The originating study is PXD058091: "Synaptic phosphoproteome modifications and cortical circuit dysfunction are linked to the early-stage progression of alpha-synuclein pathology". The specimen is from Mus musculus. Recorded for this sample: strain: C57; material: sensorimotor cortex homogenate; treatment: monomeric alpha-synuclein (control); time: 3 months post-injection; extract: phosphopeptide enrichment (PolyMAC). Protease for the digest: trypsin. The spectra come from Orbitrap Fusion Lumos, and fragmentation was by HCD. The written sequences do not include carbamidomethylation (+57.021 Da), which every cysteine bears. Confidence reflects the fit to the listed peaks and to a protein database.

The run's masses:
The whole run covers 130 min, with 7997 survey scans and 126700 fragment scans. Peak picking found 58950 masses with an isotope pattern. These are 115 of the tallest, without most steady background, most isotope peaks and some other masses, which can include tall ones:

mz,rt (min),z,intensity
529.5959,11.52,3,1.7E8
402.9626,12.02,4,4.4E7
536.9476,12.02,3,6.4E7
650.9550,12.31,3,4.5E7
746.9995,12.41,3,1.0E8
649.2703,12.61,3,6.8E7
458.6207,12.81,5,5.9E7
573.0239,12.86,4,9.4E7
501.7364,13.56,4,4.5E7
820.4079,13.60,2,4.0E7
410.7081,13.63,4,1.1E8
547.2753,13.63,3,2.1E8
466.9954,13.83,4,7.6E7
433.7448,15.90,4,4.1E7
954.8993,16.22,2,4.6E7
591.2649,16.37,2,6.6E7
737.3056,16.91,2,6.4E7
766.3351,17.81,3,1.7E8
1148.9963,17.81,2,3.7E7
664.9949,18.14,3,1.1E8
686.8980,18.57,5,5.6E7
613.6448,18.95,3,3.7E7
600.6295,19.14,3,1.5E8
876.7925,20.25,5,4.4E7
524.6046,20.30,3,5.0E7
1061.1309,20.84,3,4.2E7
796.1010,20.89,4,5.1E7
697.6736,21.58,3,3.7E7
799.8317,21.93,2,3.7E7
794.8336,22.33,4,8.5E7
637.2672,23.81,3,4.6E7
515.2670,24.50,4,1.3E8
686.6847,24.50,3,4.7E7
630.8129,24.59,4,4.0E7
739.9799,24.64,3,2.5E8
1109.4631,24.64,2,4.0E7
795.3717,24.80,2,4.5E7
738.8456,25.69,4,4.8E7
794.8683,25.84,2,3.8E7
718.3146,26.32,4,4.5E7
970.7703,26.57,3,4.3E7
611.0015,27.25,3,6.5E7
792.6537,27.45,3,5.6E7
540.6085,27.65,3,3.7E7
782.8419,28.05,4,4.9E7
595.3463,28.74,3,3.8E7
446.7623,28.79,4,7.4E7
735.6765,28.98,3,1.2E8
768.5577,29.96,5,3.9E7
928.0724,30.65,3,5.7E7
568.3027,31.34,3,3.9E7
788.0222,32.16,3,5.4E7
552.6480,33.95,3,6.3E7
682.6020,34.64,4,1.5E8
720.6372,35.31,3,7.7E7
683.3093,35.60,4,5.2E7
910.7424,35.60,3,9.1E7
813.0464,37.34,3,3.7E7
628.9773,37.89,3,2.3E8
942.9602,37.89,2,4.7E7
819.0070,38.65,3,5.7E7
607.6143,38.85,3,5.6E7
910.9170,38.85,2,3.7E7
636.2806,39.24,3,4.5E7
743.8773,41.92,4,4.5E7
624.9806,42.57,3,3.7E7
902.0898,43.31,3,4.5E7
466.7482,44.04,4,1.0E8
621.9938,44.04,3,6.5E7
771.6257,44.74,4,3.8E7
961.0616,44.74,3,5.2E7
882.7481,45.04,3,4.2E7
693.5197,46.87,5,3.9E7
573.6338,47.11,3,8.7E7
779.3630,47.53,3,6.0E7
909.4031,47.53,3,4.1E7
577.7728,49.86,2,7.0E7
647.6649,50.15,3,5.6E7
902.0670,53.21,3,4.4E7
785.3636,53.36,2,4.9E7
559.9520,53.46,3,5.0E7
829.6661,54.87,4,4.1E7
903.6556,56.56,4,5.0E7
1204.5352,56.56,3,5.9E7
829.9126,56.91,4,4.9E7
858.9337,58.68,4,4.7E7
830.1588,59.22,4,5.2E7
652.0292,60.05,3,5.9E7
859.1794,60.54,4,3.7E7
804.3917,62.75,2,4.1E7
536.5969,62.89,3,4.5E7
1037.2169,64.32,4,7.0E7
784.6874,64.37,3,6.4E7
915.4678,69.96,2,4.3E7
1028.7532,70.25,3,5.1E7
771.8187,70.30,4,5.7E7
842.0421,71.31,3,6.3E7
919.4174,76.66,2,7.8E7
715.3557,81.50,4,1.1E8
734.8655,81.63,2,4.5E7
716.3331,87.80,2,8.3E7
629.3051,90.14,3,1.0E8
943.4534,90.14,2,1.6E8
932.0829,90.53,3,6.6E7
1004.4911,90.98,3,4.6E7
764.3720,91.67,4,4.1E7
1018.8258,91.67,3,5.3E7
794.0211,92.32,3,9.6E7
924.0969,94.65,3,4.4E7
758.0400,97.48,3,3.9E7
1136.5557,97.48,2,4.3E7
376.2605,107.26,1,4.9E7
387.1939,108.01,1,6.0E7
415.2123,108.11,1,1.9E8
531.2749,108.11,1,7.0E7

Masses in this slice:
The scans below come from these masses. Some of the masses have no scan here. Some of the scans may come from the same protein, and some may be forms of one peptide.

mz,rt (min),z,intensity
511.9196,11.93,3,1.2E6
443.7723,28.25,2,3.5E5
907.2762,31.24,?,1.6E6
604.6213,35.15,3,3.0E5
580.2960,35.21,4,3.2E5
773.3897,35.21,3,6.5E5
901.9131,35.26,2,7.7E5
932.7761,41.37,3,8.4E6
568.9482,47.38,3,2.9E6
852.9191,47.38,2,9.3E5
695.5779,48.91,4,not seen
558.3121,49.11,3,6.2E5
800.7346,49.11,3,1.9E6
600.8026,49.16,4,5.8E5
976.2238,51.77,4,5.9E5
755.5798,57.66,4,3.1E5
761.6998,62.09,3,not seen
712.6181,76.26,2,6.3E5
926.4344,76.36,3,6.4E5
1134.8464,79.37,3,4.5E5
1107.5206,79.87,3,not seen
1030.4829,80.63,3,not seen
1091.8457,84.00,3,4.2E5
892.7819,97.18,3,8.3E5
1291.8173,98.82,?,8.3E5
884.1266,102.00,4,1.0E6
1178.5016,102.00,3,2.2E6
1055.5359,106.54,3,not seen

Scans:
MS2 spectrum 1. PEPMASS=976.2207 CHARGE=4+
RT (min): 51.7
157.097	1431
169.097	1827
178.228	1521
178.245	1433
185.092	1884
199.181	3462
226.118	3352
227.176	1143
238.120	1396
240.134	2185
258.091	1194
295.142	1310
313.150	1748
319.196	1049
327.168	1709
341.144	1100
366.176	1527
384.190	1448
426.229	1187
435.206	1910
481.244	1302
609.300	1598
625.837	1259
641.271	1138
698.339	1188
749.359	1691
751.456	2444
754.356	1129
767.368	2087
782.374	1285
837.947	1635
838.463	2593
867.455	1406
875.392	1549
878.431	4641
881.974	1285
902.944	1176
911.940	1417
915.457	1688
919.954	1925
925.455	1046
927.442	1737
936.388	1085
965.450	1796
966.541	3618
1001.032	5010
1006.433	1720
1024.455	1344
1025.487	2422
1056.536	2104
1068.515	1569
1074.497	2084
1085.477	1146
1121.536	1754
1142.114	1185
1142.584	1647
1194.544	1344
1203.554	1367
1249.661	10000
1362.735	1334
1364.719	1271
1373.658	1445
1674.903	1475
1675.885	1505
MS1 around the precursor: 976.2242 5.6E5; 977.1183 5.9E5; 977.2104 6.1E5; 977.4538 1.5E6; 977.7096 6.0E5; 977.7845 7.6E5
Leading candidate: GS[Phospho]PGSIQGTPCPGTQLGPQ[Deamidated]PAASPSQLPADQSPHTLRK
Conf.: likely
Other candidates: GS[Phospho]PGSIQGTPCPGTQLGPQPAASPSQLPADQSPHTLRK at M+1 - long shot; GS[Phospho]PGSIQGTPCPGTQ[Deamidated]LGPQPAASPSQLPADQSPHTLRK - long shot
Protein: Rho GTPase-activating protein 44 (Arhgap44, Q5SSM3)
Annotation, taking the likeliest candidate:
mz,ion
240.134,internal PAA
313.150,internal PSQ
319.196,y5-NH3²⁺
327.168,internal PAAS
481.244,b6-H3PO4
609.300,b7-H3PO4
641.271,internal PCPGTQ
751.456,y6
767.368,b9-H3PO4
837.947,y15²⁺
966.541,y8
1001.032,y19²⁺
1024.455,b11-H3PO4
1056.536,y20-H2O²⁺
1142.584,y22²⁺
1249.661,y11
1362.735,y12
1674.903,y15

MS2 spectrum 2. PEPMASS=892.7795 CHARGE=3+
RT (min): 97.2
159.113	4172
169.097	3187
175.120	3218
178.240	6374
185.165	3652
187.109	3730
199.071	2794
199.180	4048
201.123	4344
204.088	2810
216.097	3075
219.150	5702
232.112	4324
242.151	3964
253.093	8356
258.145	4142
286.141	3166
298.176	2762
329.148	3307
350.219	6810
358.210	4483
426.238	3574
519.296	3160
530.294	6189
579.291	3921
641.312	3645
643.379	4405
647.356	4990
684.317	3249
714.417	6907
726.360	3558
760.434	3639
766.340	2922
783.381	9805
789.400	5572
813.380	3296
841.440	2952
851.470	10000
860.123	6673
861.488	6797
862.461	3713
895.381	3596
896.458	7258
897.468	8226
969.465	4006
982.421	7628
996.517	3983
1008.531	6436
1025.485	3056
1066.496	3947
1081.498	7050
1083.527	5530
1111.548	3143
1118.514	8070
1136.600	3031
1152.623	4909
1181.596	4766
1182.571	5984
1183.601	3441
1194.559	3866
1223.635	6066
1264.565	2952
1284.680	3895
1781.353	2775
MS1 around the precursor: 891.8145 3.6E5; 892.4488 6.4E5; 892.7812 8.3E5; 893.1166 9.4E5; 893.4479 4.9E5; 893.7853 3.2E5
Leading candidate: SVMDKEYEVLCVSQFTLQCVLK
Conf.: very likely
Protein: D-aminoacyl-tRNA deacylase 1 (Dtd1, Q9DD18)
Annotation:
mz,ion
159.113,a2
169.097,b2-H2O
187.109,b2
519.296,y4
647.356,y5
760.434,y6
789.400,y13-H2O²⁺
861.488,y7
982.421,b8
1081.498,b9
1136.600,y9
1194.559,b10
1223.635,y10

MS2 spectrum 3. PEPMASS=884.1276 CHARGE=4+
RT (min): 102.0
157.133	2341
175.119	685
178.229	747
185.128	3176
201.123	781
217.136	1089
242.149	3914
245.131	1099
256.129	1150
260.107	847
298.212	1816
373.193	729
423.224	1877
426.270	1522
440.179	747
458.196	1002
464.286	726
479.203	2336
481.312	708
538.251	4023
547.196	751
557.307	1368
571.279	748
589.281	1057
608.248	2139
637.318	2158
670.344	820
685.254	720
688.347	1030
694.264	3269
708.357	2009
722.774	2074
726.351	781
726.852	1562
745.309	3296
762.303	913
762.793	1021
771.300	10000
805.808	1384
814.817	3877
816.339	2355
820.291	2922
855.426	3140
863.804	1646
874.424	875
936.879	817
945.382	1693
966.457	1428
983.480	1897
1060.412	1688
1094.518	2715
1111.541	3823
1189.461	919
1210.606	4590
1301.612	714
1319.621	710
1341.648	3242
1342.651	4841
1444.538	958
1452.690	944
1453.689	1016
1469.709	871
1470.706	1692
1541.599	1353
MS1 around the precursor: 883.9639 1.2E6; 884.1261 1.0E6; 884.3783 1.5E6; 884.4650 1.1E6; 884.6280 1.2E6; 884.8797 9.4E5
Leading candidate: SSVSDLVNSLTSEMLMLSPGS[Phospho]EEDEAHEGCSR
Conf.: near certain
Protein: Isoform 4 of Synaptotagmin-7 (Syt7, Q9R0N7-4) (or a close relative)
Annotation:
mz,ion
175.119,y1
201.123,internal SL
217.136,internal ML-CO
245.131,internal ML
256.129,b3-H2O
440.179,y11³⁺
458.196,b5-H2O
479.203,y4
547.196,y14³⁺
571.279,b6-H2O
589.281,b6
608.248,y5
670.344,b7-H2O
688.347,b7
694.264,y12-H3PO4²⁺
722.774,y13-H3PO4²⁺
745.309,y6
771.300,y14-H3PO4²⁺
814.817,y15-H3PO4²⁺
816.339,y7
820.291,y14²⁺
863.804,y15²⁺
936.879,y17-H3PO4²⁺
945.382,y8
1060.412,y9
1189.461,y10
1301.612,b13-H2O
1319.621,b13
1444.538,y13-H3PO4
1541.599,y14-H3PO4
Looks chimeric with: ALLQMVQQFAVDFEK/2 at m/z 883.96, with b2 185.128, b3 298.212, y3 423.224, b4 426.270, y4 538.251, y5 637.318, y6 708.357, y7 855.426, y8 983.480, y9 1111.541, y10 1210.606, y11 1341.648, y12 1469.709

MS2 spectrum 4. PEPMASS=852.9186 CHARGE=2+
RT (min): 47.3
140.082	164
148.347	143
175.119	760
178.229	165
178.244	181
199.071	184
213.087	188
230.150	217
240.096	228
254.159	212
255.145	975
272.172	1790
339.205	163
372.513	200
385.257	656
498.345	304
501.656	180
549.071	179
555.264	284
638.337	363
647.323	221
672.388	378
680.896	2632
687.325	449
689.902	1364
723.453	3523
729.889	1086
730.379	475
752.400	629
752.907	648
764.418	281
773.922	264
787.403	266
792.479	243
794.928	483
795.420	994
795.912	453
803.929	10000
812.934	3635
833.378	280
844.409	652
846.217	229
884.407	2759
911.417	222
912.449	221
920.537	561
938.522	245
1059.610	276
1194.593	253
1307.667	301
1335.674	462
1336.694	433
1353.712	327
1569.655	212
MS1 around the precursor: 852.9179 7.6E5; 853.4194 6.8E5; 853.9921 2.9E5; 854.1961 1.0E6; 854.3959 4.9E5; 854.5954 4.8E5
Leading candidate: MDGNLRQS[Phospho]PQLLPR
Conf.: near certain
Protein: Metaxin (Mtx3, D3YTP3)
Annotation:
mz,ion
175.119,y1
255.145,y2-NH3
272.172,y2
339.205,internal PQL
385.257,y3
498.345,y4
555.264,b10-H3PO4²⁺
680.896,y12-H3PO4²⁺
687.325,b6
723.453,y6
729.889,y12²⁺
787.403,y13²⁺
792.479,y7-H3PO4
803.929,p-H3PO4²⁺
844.409,p-NH3²⁺
884.407,b8-H3PO4
920.537,y8-H3PO4
1335.674,b12-H3PO4

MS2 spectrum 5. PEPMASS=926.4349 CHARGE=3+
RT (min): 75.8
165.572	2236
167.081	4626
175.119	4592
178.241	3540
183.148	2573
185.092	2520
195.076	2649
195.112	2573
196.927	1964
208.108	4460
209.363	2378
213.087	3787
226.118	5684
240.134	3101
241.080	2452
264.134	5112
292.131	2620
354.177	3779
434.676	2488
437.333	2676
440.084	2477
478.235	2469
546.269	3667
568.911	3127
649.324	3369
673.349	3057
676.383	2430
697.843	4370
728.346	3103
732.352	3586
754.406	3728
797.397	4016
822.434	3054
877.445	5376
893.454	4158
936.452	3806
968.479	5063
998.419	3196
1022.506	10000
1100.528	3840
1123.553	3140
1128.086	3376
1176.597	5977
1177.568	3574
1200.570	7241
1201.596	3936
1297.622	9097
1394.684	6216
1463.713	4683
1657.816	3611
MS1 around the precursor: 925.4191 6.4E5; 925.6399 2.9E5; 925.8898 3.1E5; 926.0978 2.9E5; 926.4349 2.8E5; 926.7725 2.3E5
Leading candidate: GPAGAAAFLHEPPS[Phospho]PPPSFDHYLGHK
Conf.: very likely
Protein: Protein FAM171A2 (Fam171a2, A2A699)
Annotation:
mz,ion
208.108,b3-H2O
226.118,b3
354.177,b5
478.235,b7-H2O
649.324,y11²⁺
697.843,y12²⁺
732.352,y13-H3PO4²⁺
754.406,y6
893.454,b10
1022.506,b11
1200.570,y10
1297.622,y11
1394.684,y12
1463.713,y13-H3PO4
1657.816,y15-H3PO4

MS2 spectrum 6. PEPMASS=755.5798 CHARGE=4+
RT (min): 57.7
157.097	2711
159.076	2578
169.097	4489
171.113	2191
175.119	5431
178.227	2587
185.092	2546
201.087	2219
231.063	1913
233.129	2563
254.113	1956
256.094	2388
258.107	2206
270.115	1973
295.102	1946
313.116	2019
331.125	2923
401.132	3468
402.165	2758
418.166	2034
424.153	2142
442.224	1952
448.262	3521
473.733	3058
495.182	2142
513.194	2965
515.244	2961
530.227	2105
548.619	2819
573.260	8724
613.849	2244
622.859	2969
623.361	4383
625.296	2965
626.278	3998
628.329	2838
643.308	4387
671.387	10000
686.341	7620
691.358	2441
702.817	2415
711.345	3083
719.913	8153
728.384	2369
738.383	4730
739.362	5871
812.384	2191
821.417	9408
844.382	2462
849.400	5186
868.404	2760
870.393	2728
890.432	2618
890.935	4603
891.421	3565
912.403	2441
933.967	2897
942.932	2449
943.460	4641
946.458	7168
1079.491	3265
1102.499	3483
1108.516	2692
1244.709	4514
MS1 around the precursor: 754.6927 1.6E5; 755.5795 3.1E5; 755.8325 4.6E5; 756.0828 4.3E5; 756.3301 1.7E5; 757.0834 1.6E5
Leading candidate: ASDSGPSSSSSSSSS[Phospho]PPRTPFPYITCHR
Conf.: long shot
Other candidates: ASDSGPS[Phospho]SSSSSSSSPPRTPFPYITCHR - long shot; ASDSGPSSS[Phospho]SSSSSSPPRTPFPYITCHR - long shot; ASDSGPSS[Phospho]SSSSSSSPPRTPFPYITCHR - long shot
Protein: Drebrin (Dbn1, Q9QXS6), if the peptide is right
Annotation, taking the likeliest candidate:
mz,ion
159.076,b2
175.119,y1
256.094,b3-H2O
473.733,y7²⁺
573.260,y4
686.341,y5
821.417,y13²⁺
849.400,y6
946.458,y7

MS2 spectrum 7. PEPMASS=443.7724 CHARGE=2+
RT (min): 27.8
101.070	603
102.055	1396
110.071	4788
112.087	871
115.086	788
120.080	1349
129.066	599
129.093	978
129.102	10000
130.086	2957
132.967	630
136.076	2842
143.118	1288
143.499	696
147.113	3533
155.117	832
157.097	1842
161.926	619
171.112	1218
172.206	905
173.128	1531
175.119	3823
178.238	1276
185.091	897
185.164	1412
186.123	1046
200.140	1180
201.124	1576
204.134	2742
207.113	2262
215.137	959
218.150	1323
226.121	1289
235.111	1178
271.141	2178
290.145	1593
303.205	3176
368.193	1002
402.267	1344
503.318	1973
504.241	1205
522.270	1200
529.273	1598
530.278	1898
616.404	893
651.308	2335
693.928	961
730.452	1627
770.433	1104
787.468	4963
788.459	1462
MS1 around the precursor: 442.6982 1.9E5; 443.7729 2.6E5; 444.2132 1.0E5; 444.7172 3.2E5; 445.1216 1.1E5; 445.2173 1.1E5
Leading candidate: VGNLTVVGK
Conf.: near certain
Protein: Aspartate aminotransferase, cytoplasmic (Got1, P05201)
Annotation:
mz,ion
129.102,a2
130.086,y1-NH3
147.113,y1
157.097,b2
173.128,internal TV-CO
186.123,y2-H2O
201.124,internal TV
204.134,y2
215.137,internal LT
271.141,b3
303.205,y3
402.267,y4
503.318,y5
616.404,y6
730.452,y7
787.468,y8

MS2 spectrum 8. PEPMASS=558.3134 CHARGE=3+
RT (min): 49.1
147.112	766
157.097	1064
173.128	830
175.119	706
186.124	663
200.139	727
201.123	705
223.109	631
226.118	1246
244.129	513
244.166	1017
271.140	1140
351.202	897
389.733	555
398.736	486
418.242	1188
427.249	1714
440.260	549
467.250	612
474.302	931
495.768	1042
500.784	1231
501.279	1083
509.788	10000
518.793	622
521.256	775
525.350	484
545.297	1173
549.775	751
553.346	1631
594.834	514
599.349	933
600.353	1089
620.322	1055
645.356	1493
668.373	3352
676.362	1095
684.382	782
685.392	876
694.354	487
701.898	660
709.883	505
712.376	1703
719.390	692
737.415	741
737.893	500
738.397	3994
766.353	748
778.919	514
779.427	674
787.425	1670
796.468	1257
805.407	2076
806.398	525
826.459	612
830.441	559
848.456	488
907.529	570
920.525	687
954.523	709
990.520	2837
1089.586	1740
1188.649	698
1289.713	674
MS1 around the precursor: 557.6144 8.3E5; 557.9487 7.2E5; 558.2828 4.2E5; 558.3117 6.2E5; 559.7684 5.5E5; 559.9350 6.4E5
Against scan 7, the neutral mass is about 786.39 Da heavier. Shared peaks include that scan's b2 and b3. Moved by the same mass: that scan's y2 to 990.520 (y9 here), y3 to 1089.586 (y10 here), y4 to 1188.649 (y11 here), y5 to 1289.713 (y12 here).
Leading candidate: VGNLTVVGKESDSVLR
Conf.: near certain
Protein: Aspartate aminotransferase, cytoplasmic (Got1, P05201)
Annotation:
mz,ion
157.097,b2
175.119,y1
271.140,b3
467.250,y8²⁺
474.302,y4
495.768,y9²⁺
545.297,y10²⁺
594.834,y11²⁺
645.356,y12²⁺
676.362,y6
701.898,y13²⁺
778.919,y15-NH3²⁺
779.427,y15-NH3²⁺ iso1
787.425,y15²⁺
805.407,y7
990.520,y9
1089.586,y10
1188.649,y11
1289.713,y12

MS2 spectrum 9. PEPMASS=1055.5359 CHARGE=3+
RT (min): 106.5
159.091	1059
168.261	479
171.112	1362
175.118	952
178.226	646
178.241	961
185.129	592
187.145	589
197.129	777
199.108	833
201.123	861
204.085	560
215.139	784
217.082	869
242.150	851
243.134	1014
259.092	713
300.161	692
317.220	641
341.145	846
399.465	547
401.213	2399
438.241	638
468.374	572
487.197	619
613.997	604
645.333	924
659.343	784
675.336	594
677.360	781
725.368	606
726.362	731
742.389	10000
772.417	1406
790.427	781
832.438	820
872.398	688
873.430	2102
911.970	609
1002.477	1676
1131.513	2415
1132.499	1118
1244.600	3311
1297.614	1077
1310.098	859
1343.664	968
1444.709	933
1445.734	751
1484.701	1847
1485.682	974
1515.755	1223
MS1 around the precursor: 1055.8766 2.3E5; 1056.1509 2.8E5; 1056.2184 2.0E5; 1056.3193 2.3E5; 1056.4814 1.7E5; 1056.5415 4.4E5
Leading candidate: AVEYLTLSSVASTDVLATVLEEMPPFPER
Conf.: very likely
Protein: AP-2 complex subunit alpha-1 (Ap2a1, P17426)
Annotation:
mz,ion
171.112,b2
175.118,y1
185.129,internal LA
187.145,internal LT-CO
197.129,internal LT-H2O
201.123,internal LS
215.139,internal LT
217.082,internal TD
243.134,internal LE
259.092,internal EE
300.161,b3
401.213,y3
645.333,y5
659.343,b6-H2O
677.360,b6
725.368,y6-NH3
742.389,y6
772.417,b7-H2O
790.427,b7
873.430,y7
1002.477,y8
1131.513,y9
1244.600,y10
1343.664,y11
1444.709,y12
1515.755,y13

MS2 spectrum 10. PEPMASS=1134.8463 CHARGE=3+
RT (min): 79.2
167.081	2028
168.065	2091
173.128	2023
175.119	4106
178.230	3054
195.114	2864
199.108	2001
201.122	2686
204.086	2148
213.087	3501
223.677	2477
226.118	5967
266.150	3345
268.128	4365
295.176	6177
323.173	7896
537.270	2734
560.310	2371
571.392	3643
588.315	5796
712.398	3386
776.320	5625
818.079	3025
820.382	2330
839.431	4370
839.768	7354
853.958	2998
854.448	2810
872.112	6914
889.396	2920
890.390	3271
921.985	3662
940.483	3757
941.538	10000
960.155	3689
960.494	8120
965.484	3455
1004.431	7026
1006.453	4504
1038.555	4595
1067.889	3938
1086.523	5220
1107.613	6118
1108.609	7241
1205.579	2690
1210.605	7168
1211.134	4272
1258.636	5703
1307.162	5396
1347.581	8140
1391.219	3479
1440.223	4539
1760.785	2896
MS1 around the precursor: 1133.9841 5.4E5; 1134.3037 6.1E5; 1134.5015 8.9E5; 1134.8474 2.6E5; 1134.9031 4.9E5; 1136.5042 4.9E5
Leading candidate: RDTSSNDIN[Deamidated]GGVEPTPS[Phospho]TVSTPS[Phospho]PSADLLGLR at M+1
Conf.: very likely
Protein: AP-2 complex subunit alpha-1 (Ap2a1, P17426)
Annotation:
mz,ion
175.119,y1
571.392,y5
776.320,b7
889.396,b8
941.538,y9
1004.431,b9
1107.613,y11-H3PO4
1108.609,y11-H3PO4 iso1
1205.579,y11
1760.785,y16

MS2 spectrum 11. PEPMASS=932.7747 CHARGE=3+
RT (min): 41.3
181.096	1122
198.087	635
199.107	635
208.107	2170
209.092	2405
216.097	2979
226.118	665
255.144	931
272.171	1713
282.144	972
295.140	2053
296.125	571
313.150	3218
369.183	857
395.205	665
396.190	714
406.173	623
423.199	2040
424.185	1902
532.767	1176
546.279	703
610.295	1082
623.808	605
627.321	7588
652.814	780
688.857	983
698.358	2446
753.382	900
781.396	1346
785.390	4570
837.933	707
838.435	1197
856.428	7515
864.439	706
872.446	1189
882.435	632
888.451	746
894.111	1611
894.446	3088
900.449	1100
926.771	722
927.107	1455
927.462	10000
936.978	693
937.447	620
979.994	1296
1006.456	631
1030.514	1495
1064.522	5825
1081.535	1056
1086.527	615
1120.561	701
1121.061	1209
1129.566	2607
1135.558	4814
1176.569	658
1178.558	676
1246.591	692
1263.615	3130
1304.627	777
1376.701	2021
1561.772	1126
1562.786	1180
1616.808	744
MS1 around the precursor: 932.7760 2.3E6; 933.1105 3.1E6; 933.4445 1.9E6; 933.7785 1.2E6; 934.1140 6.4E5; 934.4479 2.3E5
Leading candidate: QPSQPTTSQS[Phospho]LGQLQAHAASAPGSNPR
Conf.: likely
Other candidates: QPSQPTTS[Phospho]QSLGQLQAHAASAPGSNPR - long shot
Protein: Isoform 4 of Synaptotagmin-7 (Syt7, Q9R0N7-4) (or a close relative)
Annotation, taking the likeliest candidate:
mz,ion
181.096,internal PT-H2O
198.087,internal SQ-H2O
199.107,internal PT
208.107,b2-H2O
209.092,b2-NH3
216.097,internal SQ
226.118,b2
255.144,y2-NH3
272.171,y2
295.140,b3-H2O
296.125,b3-NH3
313.150,b3
423.199,b4-H2O
424.185,b4-NH3
532.767,y11²⁺
610.295,y6-NH3
627.321,y6
688.857,y14²⁺
698.358,y7
781.396,y16²⁺
785.390,y8
837.933,y17²⁺
838.435,y17²⁺ iso1
856.428,y9
872.446,y18-H3PO4²⁺
926.771,p-H2O³⁺
927.107,p-H2O³⁺ iso1
927.462,y10
979.994,y20-H3PO4²⁺
1006.456,b19²⁺
1030.514,y21-H3PO4²⁺
1064.522,y11
1129.566,y23-H3PO4²⁺
1135.558,y12
1178.558,y23²⁺
1246.591,y13-NH3
1263.615,y13
1376.701,y14
1561.772,y16
1562.786,y16 iso1

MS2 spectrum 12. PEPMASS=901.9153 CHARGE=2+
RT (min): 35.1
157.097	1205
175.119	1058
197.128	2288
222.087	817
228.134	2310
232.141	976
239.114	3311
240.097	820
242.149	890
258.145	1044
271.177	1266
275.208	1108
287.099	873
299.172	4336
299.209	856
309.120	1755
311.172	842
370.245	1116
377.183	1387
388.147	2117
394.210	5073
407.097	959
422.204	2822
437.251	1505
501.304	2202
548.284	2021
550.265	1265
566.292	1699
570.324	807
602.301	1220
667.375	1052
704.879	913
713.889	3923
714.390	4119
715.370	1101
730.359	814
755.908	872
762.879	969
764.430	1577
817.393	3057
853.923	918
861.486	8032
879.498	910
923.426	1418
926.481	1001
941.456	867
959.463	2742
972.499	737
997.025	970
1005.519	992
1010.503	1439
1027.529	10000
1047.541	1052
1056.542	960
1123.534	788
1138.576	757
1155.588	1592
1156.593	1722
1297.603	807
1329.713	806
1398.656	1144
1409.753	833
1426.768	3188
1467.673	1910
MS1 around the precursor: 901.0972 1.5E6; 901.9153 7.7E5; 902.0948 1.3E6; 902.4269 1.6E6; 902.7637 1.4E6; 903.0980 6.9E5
Leading candidate: [Gln->pyro-Glu]-QQS[Phospho]LQQPLSQNQQGR
Conf.: near certain
Protein: Isoform 4 of Synaptotagmin-7 (Syt7, Q9R0N7-4) (or a close relative)
Annotation:
mz,ion
175.119,y1
222.087,b2-H2O
232.141,y2
240.097,b2
309.120,b3-H3PO4
407.097,b3
422.204,b4-H3PO4
550.265,b5-H3PO4
602.301,y5
730.359,y6
817.393,y7
1010.503,y9-NH3
1027.529,y9
1155.588,y10
1156.593,y10 iso1

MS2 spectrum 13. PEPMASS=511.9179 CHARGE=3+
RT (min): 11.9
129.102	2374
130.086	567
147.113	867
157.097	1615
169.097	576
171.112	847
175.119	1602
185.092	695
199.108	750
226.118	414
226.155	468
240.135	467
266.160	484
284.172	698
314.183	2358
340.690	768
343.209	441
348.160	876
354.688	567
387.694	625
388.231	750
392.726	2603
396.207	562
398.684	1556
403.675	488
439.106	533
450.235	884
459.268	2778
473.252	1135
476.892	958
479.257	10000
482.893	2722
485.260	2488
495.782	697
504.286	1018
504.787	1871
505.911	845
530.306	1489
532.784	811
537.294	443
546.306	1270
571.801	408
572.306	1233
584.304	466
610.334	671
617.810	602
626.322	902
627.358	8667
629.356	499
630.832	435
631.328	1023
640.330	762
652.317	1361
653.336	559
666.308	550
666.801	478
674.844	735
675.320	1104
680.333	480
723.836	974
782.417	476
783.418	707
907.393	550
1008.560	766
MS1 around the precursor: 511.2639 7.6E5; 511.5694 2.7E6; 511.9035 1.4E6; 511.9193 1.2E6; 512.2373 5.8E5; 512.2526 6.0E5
Leading candidate: TPTKSS[Phospho]PQPAAAAAR
Conf.: likely
Other candidates: TPTKS[Phospho]SPQPAAAAAR - long shot
Protein: RIKEN cDNA B630019K06 gene (B630019K06Rik, Q7TNS5)
Annotation, taking the likeliest candidate:
mz,ion
169.097,internal PA
171.112,a2
175.119,y1
199.108,b2
226.118,internal PQ
240.135,internal PAA
314.183,y7²⁺
388.231,y4
459.268,y5
479.257,p-H3PO4³⁺
505.911,p-H2O³⁺
530.306,y6
584.304,b6-H3PO4
610.334,y7-NH3
627.358,y7
631.328,b14-H3PO4²⁺
907.393,b8

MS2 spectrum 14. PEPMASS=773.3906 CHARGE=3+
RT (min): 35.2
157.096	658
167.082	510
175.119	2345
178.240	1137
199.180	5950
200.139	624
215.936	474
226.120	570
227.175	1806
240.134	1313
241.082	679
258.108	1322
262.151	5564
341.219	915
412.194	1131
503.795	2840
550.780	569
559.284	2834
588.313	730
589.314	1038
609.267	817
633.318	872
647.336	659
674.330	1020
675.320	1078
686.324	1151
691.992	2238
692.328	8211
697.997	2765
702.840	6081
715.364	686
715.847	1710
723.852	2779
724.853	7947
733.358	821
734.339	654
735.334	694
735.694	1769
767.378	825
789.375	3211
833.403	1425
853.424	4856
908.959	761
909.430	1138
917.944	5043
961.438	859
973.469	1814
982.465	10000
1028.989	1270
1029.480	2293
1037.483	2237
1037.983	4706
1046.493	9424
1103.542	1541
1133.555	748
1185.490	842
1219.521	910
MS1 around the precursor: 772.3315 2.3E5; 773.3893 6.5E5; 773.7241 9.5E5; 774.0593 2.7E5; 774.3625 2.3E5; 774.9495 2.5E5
Leading candidate: LIQEEKETTEQRAEELESR
Conf.: near certain
Protein: Liprin-alpha-3 (Ppfia3, P60469)
Annotation:
mz,ion
175.119,y1
199.180,a2
227.175,b2
258.108,internal QE
262.151,y2
559.284,y9²⁺
633.318,y5
674.330,y11²⁺
697.997,y17³⁺
715.847,y12-H2O²⁺
724.853,y12²⁺
735.694,y18³⁺
767.378,p-H2O³⁺
789.375,y13²⁺
833.403,y7
853.424,y14²⁺
909.430,y15-NH3²⁺
917.944,y15²⁺
982.465,y16²⁺
1037.483,y17-H2O²⁺
1037.983,y17-NH3²⁺
1046.493,y17²⁺

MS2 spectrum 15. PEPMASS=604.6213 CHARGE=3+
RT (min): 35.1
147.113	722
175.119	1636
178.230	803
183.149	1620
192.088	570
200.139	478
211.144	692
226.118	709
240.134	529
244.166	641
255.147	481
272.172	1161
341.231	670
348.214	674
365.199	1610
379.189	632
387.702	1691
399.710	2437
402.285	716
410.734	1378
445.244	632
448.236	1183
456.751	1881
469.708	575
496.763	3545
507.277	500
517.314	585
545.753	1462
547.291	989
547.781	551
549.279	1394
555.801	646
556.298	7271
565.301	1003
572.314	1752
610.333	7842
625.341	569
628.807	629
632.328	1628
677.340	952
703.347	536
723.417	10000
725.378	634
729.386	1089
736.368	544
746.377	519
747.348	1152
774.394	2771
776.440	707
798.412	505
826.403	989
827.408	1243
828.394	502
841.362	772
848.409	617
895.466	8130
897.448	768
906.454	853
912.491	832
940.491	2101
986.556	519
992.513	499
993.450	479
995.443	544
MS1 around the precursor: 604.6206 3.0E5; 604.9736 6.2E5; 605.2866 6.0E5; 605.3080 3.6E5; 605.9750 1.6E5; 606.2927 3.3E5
Leading candidate: LRGQSTDS[Phospho]LPQTICR
Conf.: toss-up
Other candidates: LRGQS[Phospho]TDSLPQTICR - long shot; LRGQST[Phospho]DSLPQTICR - long shot
Protein: FERM domain-containing protein 6 (Frmd6, Q8C0V9)
Annotation, taking the likeliest candidate:
mz,ion
175.119,y1
379.189,y6-NH3²⁺
387.702,y6²⁺
448.236,y3
549.279,y4
625.341,b6-H2O
677.340,y5
774.394,y6
827.408,b8-H3PO4
841.362,y14-NH3²⁺
940.491,b9-H3PO4

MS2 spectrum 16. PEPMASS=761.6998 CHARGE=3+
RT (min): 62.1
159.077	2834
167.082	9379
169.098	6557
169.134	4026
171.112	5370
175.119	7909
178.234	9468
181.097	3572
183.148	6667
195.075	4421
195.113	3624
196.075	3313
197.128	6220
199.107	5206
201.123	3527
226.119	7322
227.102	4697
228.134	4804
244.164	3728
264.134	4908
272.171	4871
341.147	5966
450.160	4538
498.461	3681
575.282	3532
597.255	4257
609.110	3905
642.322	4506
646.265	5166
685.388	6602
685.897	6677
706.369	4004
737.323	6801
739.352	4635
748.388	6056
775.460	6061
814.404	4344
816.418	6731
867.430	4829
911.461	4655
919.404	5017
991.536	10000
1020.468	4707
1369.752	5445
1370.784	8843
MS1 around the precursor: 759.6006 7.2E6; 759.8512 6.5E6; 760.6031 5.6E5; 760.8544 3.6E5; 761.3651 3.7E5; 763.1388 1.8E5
Leading candidate: unidentified

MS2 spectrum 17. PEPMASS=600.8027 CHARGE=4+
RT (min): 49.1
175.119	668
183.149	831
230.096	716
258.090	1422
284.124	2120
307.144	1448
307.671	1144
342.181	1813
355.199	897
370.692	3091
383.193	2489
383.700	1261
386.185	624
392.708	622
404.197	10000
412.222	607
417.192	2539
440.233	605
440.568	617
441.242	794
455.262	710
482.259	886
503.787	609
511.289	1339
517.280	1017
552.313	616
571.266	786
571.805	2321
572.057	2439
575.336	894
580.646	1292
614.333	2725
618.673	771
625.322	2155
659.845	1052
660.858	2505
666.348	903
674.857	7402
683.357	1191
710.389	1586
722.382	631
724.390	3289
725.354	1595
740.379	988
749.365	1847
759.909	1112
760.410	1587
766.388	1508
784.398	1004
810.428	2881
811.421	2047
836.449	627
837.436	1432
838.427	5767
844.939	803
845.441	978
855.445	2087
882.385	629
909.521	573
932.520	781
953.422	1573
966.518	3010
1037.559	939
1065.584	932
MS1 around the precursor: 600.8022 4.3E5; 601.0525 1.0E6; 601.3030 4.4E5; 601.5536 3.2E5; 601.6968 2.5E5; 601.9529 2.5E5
Leading candidate: MERPGPGIKPGEVVATS[Phospho]PLPCK
Conf.: near certain
Protein: Inositol-3-phosphate synthase 1 (Isyna1, Q9JHU9)
Annotation:
mz,ion
230.096,internal PC-CO
258.090,internal PC
284.124,internal PGE
307.144,y2
307.671,y5²⁺
342.181,y6-H3PO4²⁺
355.199,b10³⁺
383.193,internal PGEV
386.185,y3-H2O
392.708,y7-H3PO4²⁺
404.197,y3
412.222,internal KPGE
417.192,b3
482.259,internal PGEVV
517.280,y4
571.266,b5
614.333,y5
625.322,b12²⁺
674.857,b13²⁺
683.357,y6-H3PO4
724.390,b14²⁺
759.909,b15²⁺
760.410,b15²⁺ iso1
784.398,y7-H3PO4
810.428,b16²⁺
838.427,b8
844.939,b17-H3PO4²⁺
845.441,b17-H3PO4²⁺ iso1
855.445,y8-H3PO4
882.385,y7
953.422,y8
966.518,b9

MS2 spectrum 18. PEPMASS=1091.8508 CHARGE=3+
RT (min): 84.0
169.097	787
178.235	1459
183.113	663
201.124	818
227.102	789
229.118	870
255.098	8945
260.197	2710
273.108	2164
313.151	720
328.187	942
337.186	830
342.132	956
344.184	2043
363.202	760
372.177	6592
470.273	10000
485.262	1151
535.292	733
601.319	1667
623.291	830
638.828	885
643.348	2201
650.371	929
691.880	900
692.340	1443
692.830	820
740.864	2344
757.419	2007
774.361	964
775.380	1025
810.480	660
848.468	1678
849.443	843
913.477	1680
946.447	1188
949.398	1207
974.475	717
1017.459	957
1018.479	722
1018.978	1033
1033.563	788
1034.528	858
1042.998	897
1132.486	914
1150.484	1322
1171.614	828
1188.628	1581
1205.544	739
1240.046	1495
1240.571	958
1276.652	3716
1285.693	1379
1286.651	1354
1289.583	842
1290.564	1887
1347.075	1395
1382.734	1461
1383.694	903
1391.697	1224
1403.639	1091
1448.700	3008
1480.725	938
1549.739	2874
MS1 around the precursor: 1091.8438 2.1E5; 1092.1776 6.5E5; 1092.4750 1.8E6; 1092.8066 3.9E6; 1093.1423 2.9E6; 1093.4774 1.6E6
Leading candidate: SPGAFDMSGVGGSLAESVGSPPPAATPTPT[Phospho]PPTR
Conf.: toss-up
Other candidates: SPGAFDMSGVGGSLAESVGSPPPAATPT[Phospho]PTPPTR - toss-up
Protein: Epsin-1 (Epn1, Q80VP1)
Annotation, taking the likeliest candidate:
mz,ion
313.151,b4
337.186,internal PPAA
363.202,internal PPPA
470.273,y4
535.292,internal PPPAAT
643.348,y13-H3PO4²⁺
650.371,y6-H3PO4
691.880,y14-H3PO4²⁺
692.340,y13²⁺
740.864,y14²⁺
775.380,y15-H2O²⁺
848.468,y8-H3PO4
946.447,y8
1132.486,b13-H2O
1150.484,b13
1188.628,y12-H3PO4
1285.693,y13-H3PO4
1382.734,y14-H3PO4
1480.725,y14
1549.739,y15-H2O

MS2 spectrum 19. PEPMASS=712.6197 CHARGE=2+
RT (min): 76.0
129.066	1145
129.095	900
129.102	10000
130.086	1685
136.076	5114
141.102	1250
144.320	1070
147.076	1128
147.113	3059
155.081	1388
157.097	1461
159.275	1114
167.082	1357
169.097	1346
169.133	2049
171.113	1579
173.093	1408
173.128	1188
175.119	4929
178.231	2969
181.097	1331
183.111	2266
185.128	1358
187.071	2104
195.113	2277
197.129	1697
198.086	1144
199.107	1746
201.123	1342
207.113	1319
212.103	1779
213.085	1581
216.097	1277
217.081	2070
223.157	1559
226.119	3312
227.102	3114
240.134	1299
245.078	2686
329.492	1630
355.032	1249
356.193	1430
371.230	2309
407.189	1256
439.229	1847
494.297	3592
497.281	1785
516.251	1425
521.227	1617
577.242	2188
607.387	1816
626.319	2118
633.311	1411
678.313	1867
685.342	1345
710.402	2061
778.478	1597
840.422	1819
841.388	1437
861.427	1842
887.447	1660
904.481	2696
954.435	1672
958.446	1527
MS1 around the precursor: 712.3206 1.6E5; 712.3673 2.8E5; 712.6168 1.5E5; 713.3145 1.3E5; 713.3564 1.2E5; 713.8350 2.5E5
Leading candidate: no confident match

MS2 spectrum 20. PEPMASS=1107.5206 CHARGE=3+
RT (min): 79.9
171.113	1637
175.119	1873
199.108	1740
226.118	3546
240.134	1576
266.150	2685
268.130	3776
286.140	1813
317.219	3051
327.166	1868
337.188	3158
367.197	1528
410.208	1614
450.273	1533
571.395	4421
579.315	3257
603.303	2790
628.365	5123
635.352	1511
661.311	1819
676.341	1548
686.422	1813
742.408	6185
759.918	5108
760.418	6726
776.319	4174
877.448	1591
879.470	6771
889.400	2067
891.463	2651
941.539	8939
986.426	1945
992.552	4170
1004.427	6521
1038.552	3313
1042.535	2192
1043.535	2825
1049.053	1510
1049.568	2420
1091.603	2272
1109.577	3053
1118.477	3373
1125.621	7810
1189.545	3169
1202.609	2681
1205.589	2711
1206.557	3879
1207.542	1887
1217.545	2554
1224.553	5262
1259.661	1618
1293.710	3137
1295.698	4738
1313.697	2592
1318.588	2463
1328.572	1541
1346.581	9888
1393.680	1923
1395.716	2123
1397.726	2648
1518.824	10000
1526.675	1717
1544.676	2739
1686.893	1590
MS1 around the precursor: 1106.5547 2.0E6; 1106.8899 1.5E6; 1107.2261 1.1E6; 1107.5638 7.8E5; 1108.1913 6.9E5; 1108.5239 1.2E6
Leading candidate: RDTSSNDINGGVEPTPSTVSTPS[Phospho]PSADLLGLR
Conf.: long shot
Other candidates: RDTSSNDINGGVEPTPSTVST[Phospho]PSPSADLLGLR - long shot; RDTSSNDINGGVEPTPSTVS[Phospho]TPSPSADLLGLR - long shot; RDTSSNDINGGVEPT[Phospho]PSTVSTPSPSADLLGLR - long shot
Protein: AP-2 complex subunit alpha-1 (Ap2a1, P17426), if the peptide is right
Annotation, taking the likeliest candidate:
mz,ion
175.119,y1
571.395,y5
603.303,y11²⁺
686.422,y6
776.319,b7
889.400,b8
941.539,y9
986.426,b9-NH3
1205.589,y11
1295.698,y13-H3PO4
1328.572,b13-NH3
1393.680,y13
1526.675,b15-NH3

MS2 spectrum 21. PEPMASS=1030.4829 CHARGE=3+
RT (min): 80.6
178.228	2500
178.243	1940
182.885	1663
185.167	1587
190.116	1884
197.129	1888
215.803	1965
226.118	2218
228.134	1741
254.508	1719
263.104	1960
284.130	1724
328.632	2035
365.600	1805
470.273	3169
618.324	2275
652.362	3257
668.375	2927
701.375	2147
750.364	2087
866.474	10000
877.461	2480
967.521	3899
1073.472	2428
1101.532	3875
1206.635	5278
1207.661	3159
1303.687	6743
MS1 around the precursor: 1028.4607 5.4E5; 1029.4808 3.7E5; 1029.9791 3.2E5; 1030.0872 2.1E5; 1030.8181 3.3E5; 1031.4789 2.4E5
Leading candidate: GAFDMSGVGGSLAESVGS[Phospho]PPPAATPTPTPPTR
Conf.: long shot
Other candidates: GAFDMS[Phospho]GVGGSLAESVGSPPPAATPTPTPPTR - long shot; GAFDMSGVGGSLAES[Phospho]VGSPPPAATPTPTPPTR - long shot; GAFDMSGVGGS[Phospho]LAESVGSPPPAATPTPTPPTR - long shot
Protein: Epsin-1 (Epn1, Q80VP1), if the peptide is right
Annotation, taking the likeliest candidate:
mz,ion
263.104,internal FD
470.273,y4
652.362,y13²⁺
668.375,y6
866.474,y8
967.521,y9
1206.635,y12
1303.687,y13

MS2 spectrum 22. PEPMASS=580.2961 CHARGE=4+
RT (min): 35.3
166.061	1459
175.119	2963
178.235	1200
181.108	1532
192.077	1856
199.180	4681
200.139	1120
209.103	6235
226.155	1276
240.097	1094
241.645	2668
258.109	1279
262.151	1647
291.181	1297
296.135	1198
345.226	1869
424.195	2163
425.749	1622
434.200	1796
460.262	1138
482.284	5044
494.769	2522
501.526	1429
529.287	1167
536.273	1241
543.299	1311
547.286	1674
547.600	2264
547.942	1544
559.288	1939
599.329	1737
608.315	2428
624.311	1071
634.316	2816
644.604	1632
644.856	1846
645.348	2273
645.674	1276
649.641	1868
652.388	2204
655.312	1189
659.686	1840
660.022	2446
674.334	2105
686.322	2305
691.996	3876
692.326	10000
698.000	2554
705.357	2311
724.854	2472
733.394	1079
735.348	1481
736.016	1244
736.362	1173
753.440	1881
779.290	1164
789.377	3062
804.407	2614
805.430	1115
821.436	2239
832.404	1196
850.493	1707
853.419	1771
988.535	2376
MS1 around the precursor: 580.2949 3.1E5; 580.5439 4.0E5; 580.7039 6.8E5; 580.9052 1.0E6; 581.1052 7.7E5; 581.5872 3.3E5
The same neutral mass as scan 14, at another charge and at about the same time. Shared peaks include that scan's y1, y2, y9²⁺, y11²⁺, y12²⁺, y13²⁺, y14²⁺ and y17³⁺.
Leading candidate: LIQEEKETTEQRAEELESR
Conf.: near certain
Protein: Liprin-alpha-3 (Ppfia3, P60469)
Annotation:
mz,ion
175.119,y1
199.180,a2
262.151,y2
559.288,y9²⁺
655.312,y16³⁺
674.334,y11²⁺
698.000,y17³⁺
724.854,y12²⁺
789.377,y13²⁺
853.419,y14²⁺

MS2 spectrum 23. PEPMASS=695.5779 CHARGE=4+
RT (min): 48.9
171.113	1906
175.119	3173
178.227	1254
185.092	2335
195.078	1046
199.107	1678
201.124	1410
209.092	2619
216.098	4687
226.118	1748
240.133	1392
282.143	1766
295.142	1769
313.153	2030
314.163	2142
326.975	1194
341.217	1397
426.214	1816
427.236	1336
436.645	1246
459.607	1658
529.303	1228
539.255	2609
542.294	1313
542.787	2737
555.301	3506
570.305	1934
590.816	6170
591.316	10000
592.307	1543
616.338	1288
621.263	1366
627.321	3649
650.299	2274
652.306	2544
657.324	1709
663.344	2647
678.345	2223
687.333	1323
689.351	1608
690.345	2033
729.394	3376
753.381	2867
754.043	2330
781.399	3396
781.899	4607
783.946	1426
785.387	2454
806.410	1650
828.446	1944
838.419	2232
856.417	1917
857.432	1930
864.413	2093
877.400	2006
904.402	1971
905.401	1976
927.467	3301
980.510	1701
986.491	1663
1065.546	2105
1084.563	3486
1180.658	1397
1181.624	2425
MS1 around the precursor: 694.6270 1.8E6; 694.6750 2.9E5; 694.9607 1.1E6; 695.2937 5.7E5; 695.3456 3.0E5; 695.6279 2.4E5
Leading candidate: [Gln->pyro-Glu]-QPS[Phospho]QPTTSQSLGQLQAHAASAPGSNPR
Conf.: long shot
Other candidates: [Gln->pyro-Glu]-QPSQPTTS[Phospho]QSLGQLQAHAASAPGSNPR - long shot; [Gln->pyro-Glu]-QPSQPTTSQS[Phospho]LGQLQAHAASAPGSNPR - long shot; [Gln->pyro-Glu]-QPSQPT[Phospho]TSQSLGQLQAHAASAPGSNPR - long shot
Protein: Isoform 4 of Synaptotagmin-7 (Syt7, Q9R0N7-4) (or a close relative), if the peptide is right
Annotation, taking the likeliest candidate:
mz,ion
175.119,y1
209.092,b2
314.163,y6²⁺
627.321,y6
781.399,y16²⁺
781.899,y16²⁺ iso1
785.387,y8
838.419,y9-H2O
856.417,y9
927.467,y10

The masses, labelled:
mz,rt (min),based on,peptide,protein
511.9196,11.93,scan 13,TPTKSS[Phospho]PQPAAAAAR (site uncertain),RIKEN cDNA B630019K06 gene (Q7TNS5)
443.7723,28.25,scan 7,VGNLTVVGK,Got1
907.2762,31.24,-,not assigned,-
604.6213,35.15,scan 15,LRGQSTDS[Phospho]LPQTICR (site uncertain),Frmd6
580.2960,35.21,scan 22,LIQEEKETTEQRAEELESR,Ppfia3
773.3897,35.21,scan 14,LIQEEKETTEQRAEELESR,Ppfia3
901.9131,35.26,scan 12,[Gln->pyro-Glu]-QQS[Phospho]LQQPLSQNQQGR,Syt7 (or a close relative)
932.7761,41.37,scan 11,QPSQPTTSQS[Phospho]LGQLQAHAASAPGSNPR (site uncertain),Syt7 (or a close relative)
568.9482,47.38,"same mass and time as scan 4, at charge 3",MDGNLRQS[Phospho]PQLLPR,Mtx3
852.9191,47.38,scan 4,MDGNLRQS[Phospho]PQLLPR,Mtx3
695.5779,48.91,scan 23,[Gln->pyro-Glu]-QPS[Phospho]QPTTSQSLGQLQAHAASAPGSNPR (only a guess),"Syt7 (or a close relative), if the peptide is right"
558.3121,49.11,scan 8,VGNLTVVGKESDSVLR,Got1
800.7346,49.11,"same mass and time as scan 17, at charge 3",MERPGPGIKPGEVVATS[Phospho]PLPCK,Isyna1
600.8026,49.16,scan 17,MERPGPGIKPGEVVATS[Phospho]PLPCK,Isyna1
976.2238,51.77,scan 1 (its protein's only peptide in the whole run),GS[Phospho]PGSIQGTPCPGTQLGPQ[Deamidated]PAASPSQLPADQSPHTLRK (uncertain),Arhgap44 (rests on one peptide)
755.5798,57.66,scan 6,ASDSGPSSSSSSSSS[Phospho]PPRTPFPYITCHR (only a guess),"Dbn1, if the peptide is right"
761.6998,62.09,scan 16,not assigned,-
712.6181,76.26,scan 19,not assigned,-
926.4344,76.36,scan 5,GPAGAAAFLHEPPS[Phospho]PPPSFDHYLGHK,Fam171a2
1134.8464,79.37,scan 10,RDTSSNDIN[Deamidated]GGVEPTPS[Phospho]TVSTPS[Phospho]PSADLLGLR at M+1,Ap2a1
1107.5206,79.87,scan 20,RDTSSNDINGGVEPTPSTVSTPS[Phospho]PSADLLGLR (only a guess),"Ap2a1, if the peptide is right"
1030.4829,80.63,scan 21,GAFDMSGVGGSLAESVGS[Phospho]PPPAATPTPTPPTR (only a guess),"Epn1, if the peptide is right"
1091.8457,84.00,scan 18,SPGAFDMSGVGGSLAESVGSPPPAATPTPT[Phospho]PPTR (site uncertain),Epn1
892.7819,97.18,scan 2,SVMDKEYEVLCVSQFTLQCVLK,Dtd1
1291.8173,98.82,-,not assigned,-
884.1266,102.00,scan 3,SSVSDLVNSLTSEMLMLSPGS[Phospho]EEDEAHEGCSR,Syt7 (or a close relative)
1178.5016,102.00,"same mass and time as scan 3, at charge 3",SSVSDLVNSLTSEMLMLSPGS[Phospho]EEDEAHEGCSR,Syt7 (or a close relative)
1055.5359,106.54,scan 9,AVEYLTLSSVASTDVLATVLEEMPPFPER,Ap2a1

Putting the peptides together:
- Scans 3, 11 and 12: 3 peptides of Isoform 4 of Synaptotagmin-7 (Syt7, Q9R0N7-4). These scans cover residues 105-146 and 266-297 of its 567 residues. Each could also come from a close relative. Scan 23 may belong here too.
- Scans 7 and 8: 2 peptides of Aspartate aminotransferase, cytoplasmic (Got1, P05201). These scans cover residues 268-283 of its 413 residues.
- Scans 9 and 10: 2 peptides of AP-2 complex subunit alpha-1 (Ap2a1, P17426). These scans cover residues 580-608 and 633-664 of its 977 residues. Scan 20 may belong here too.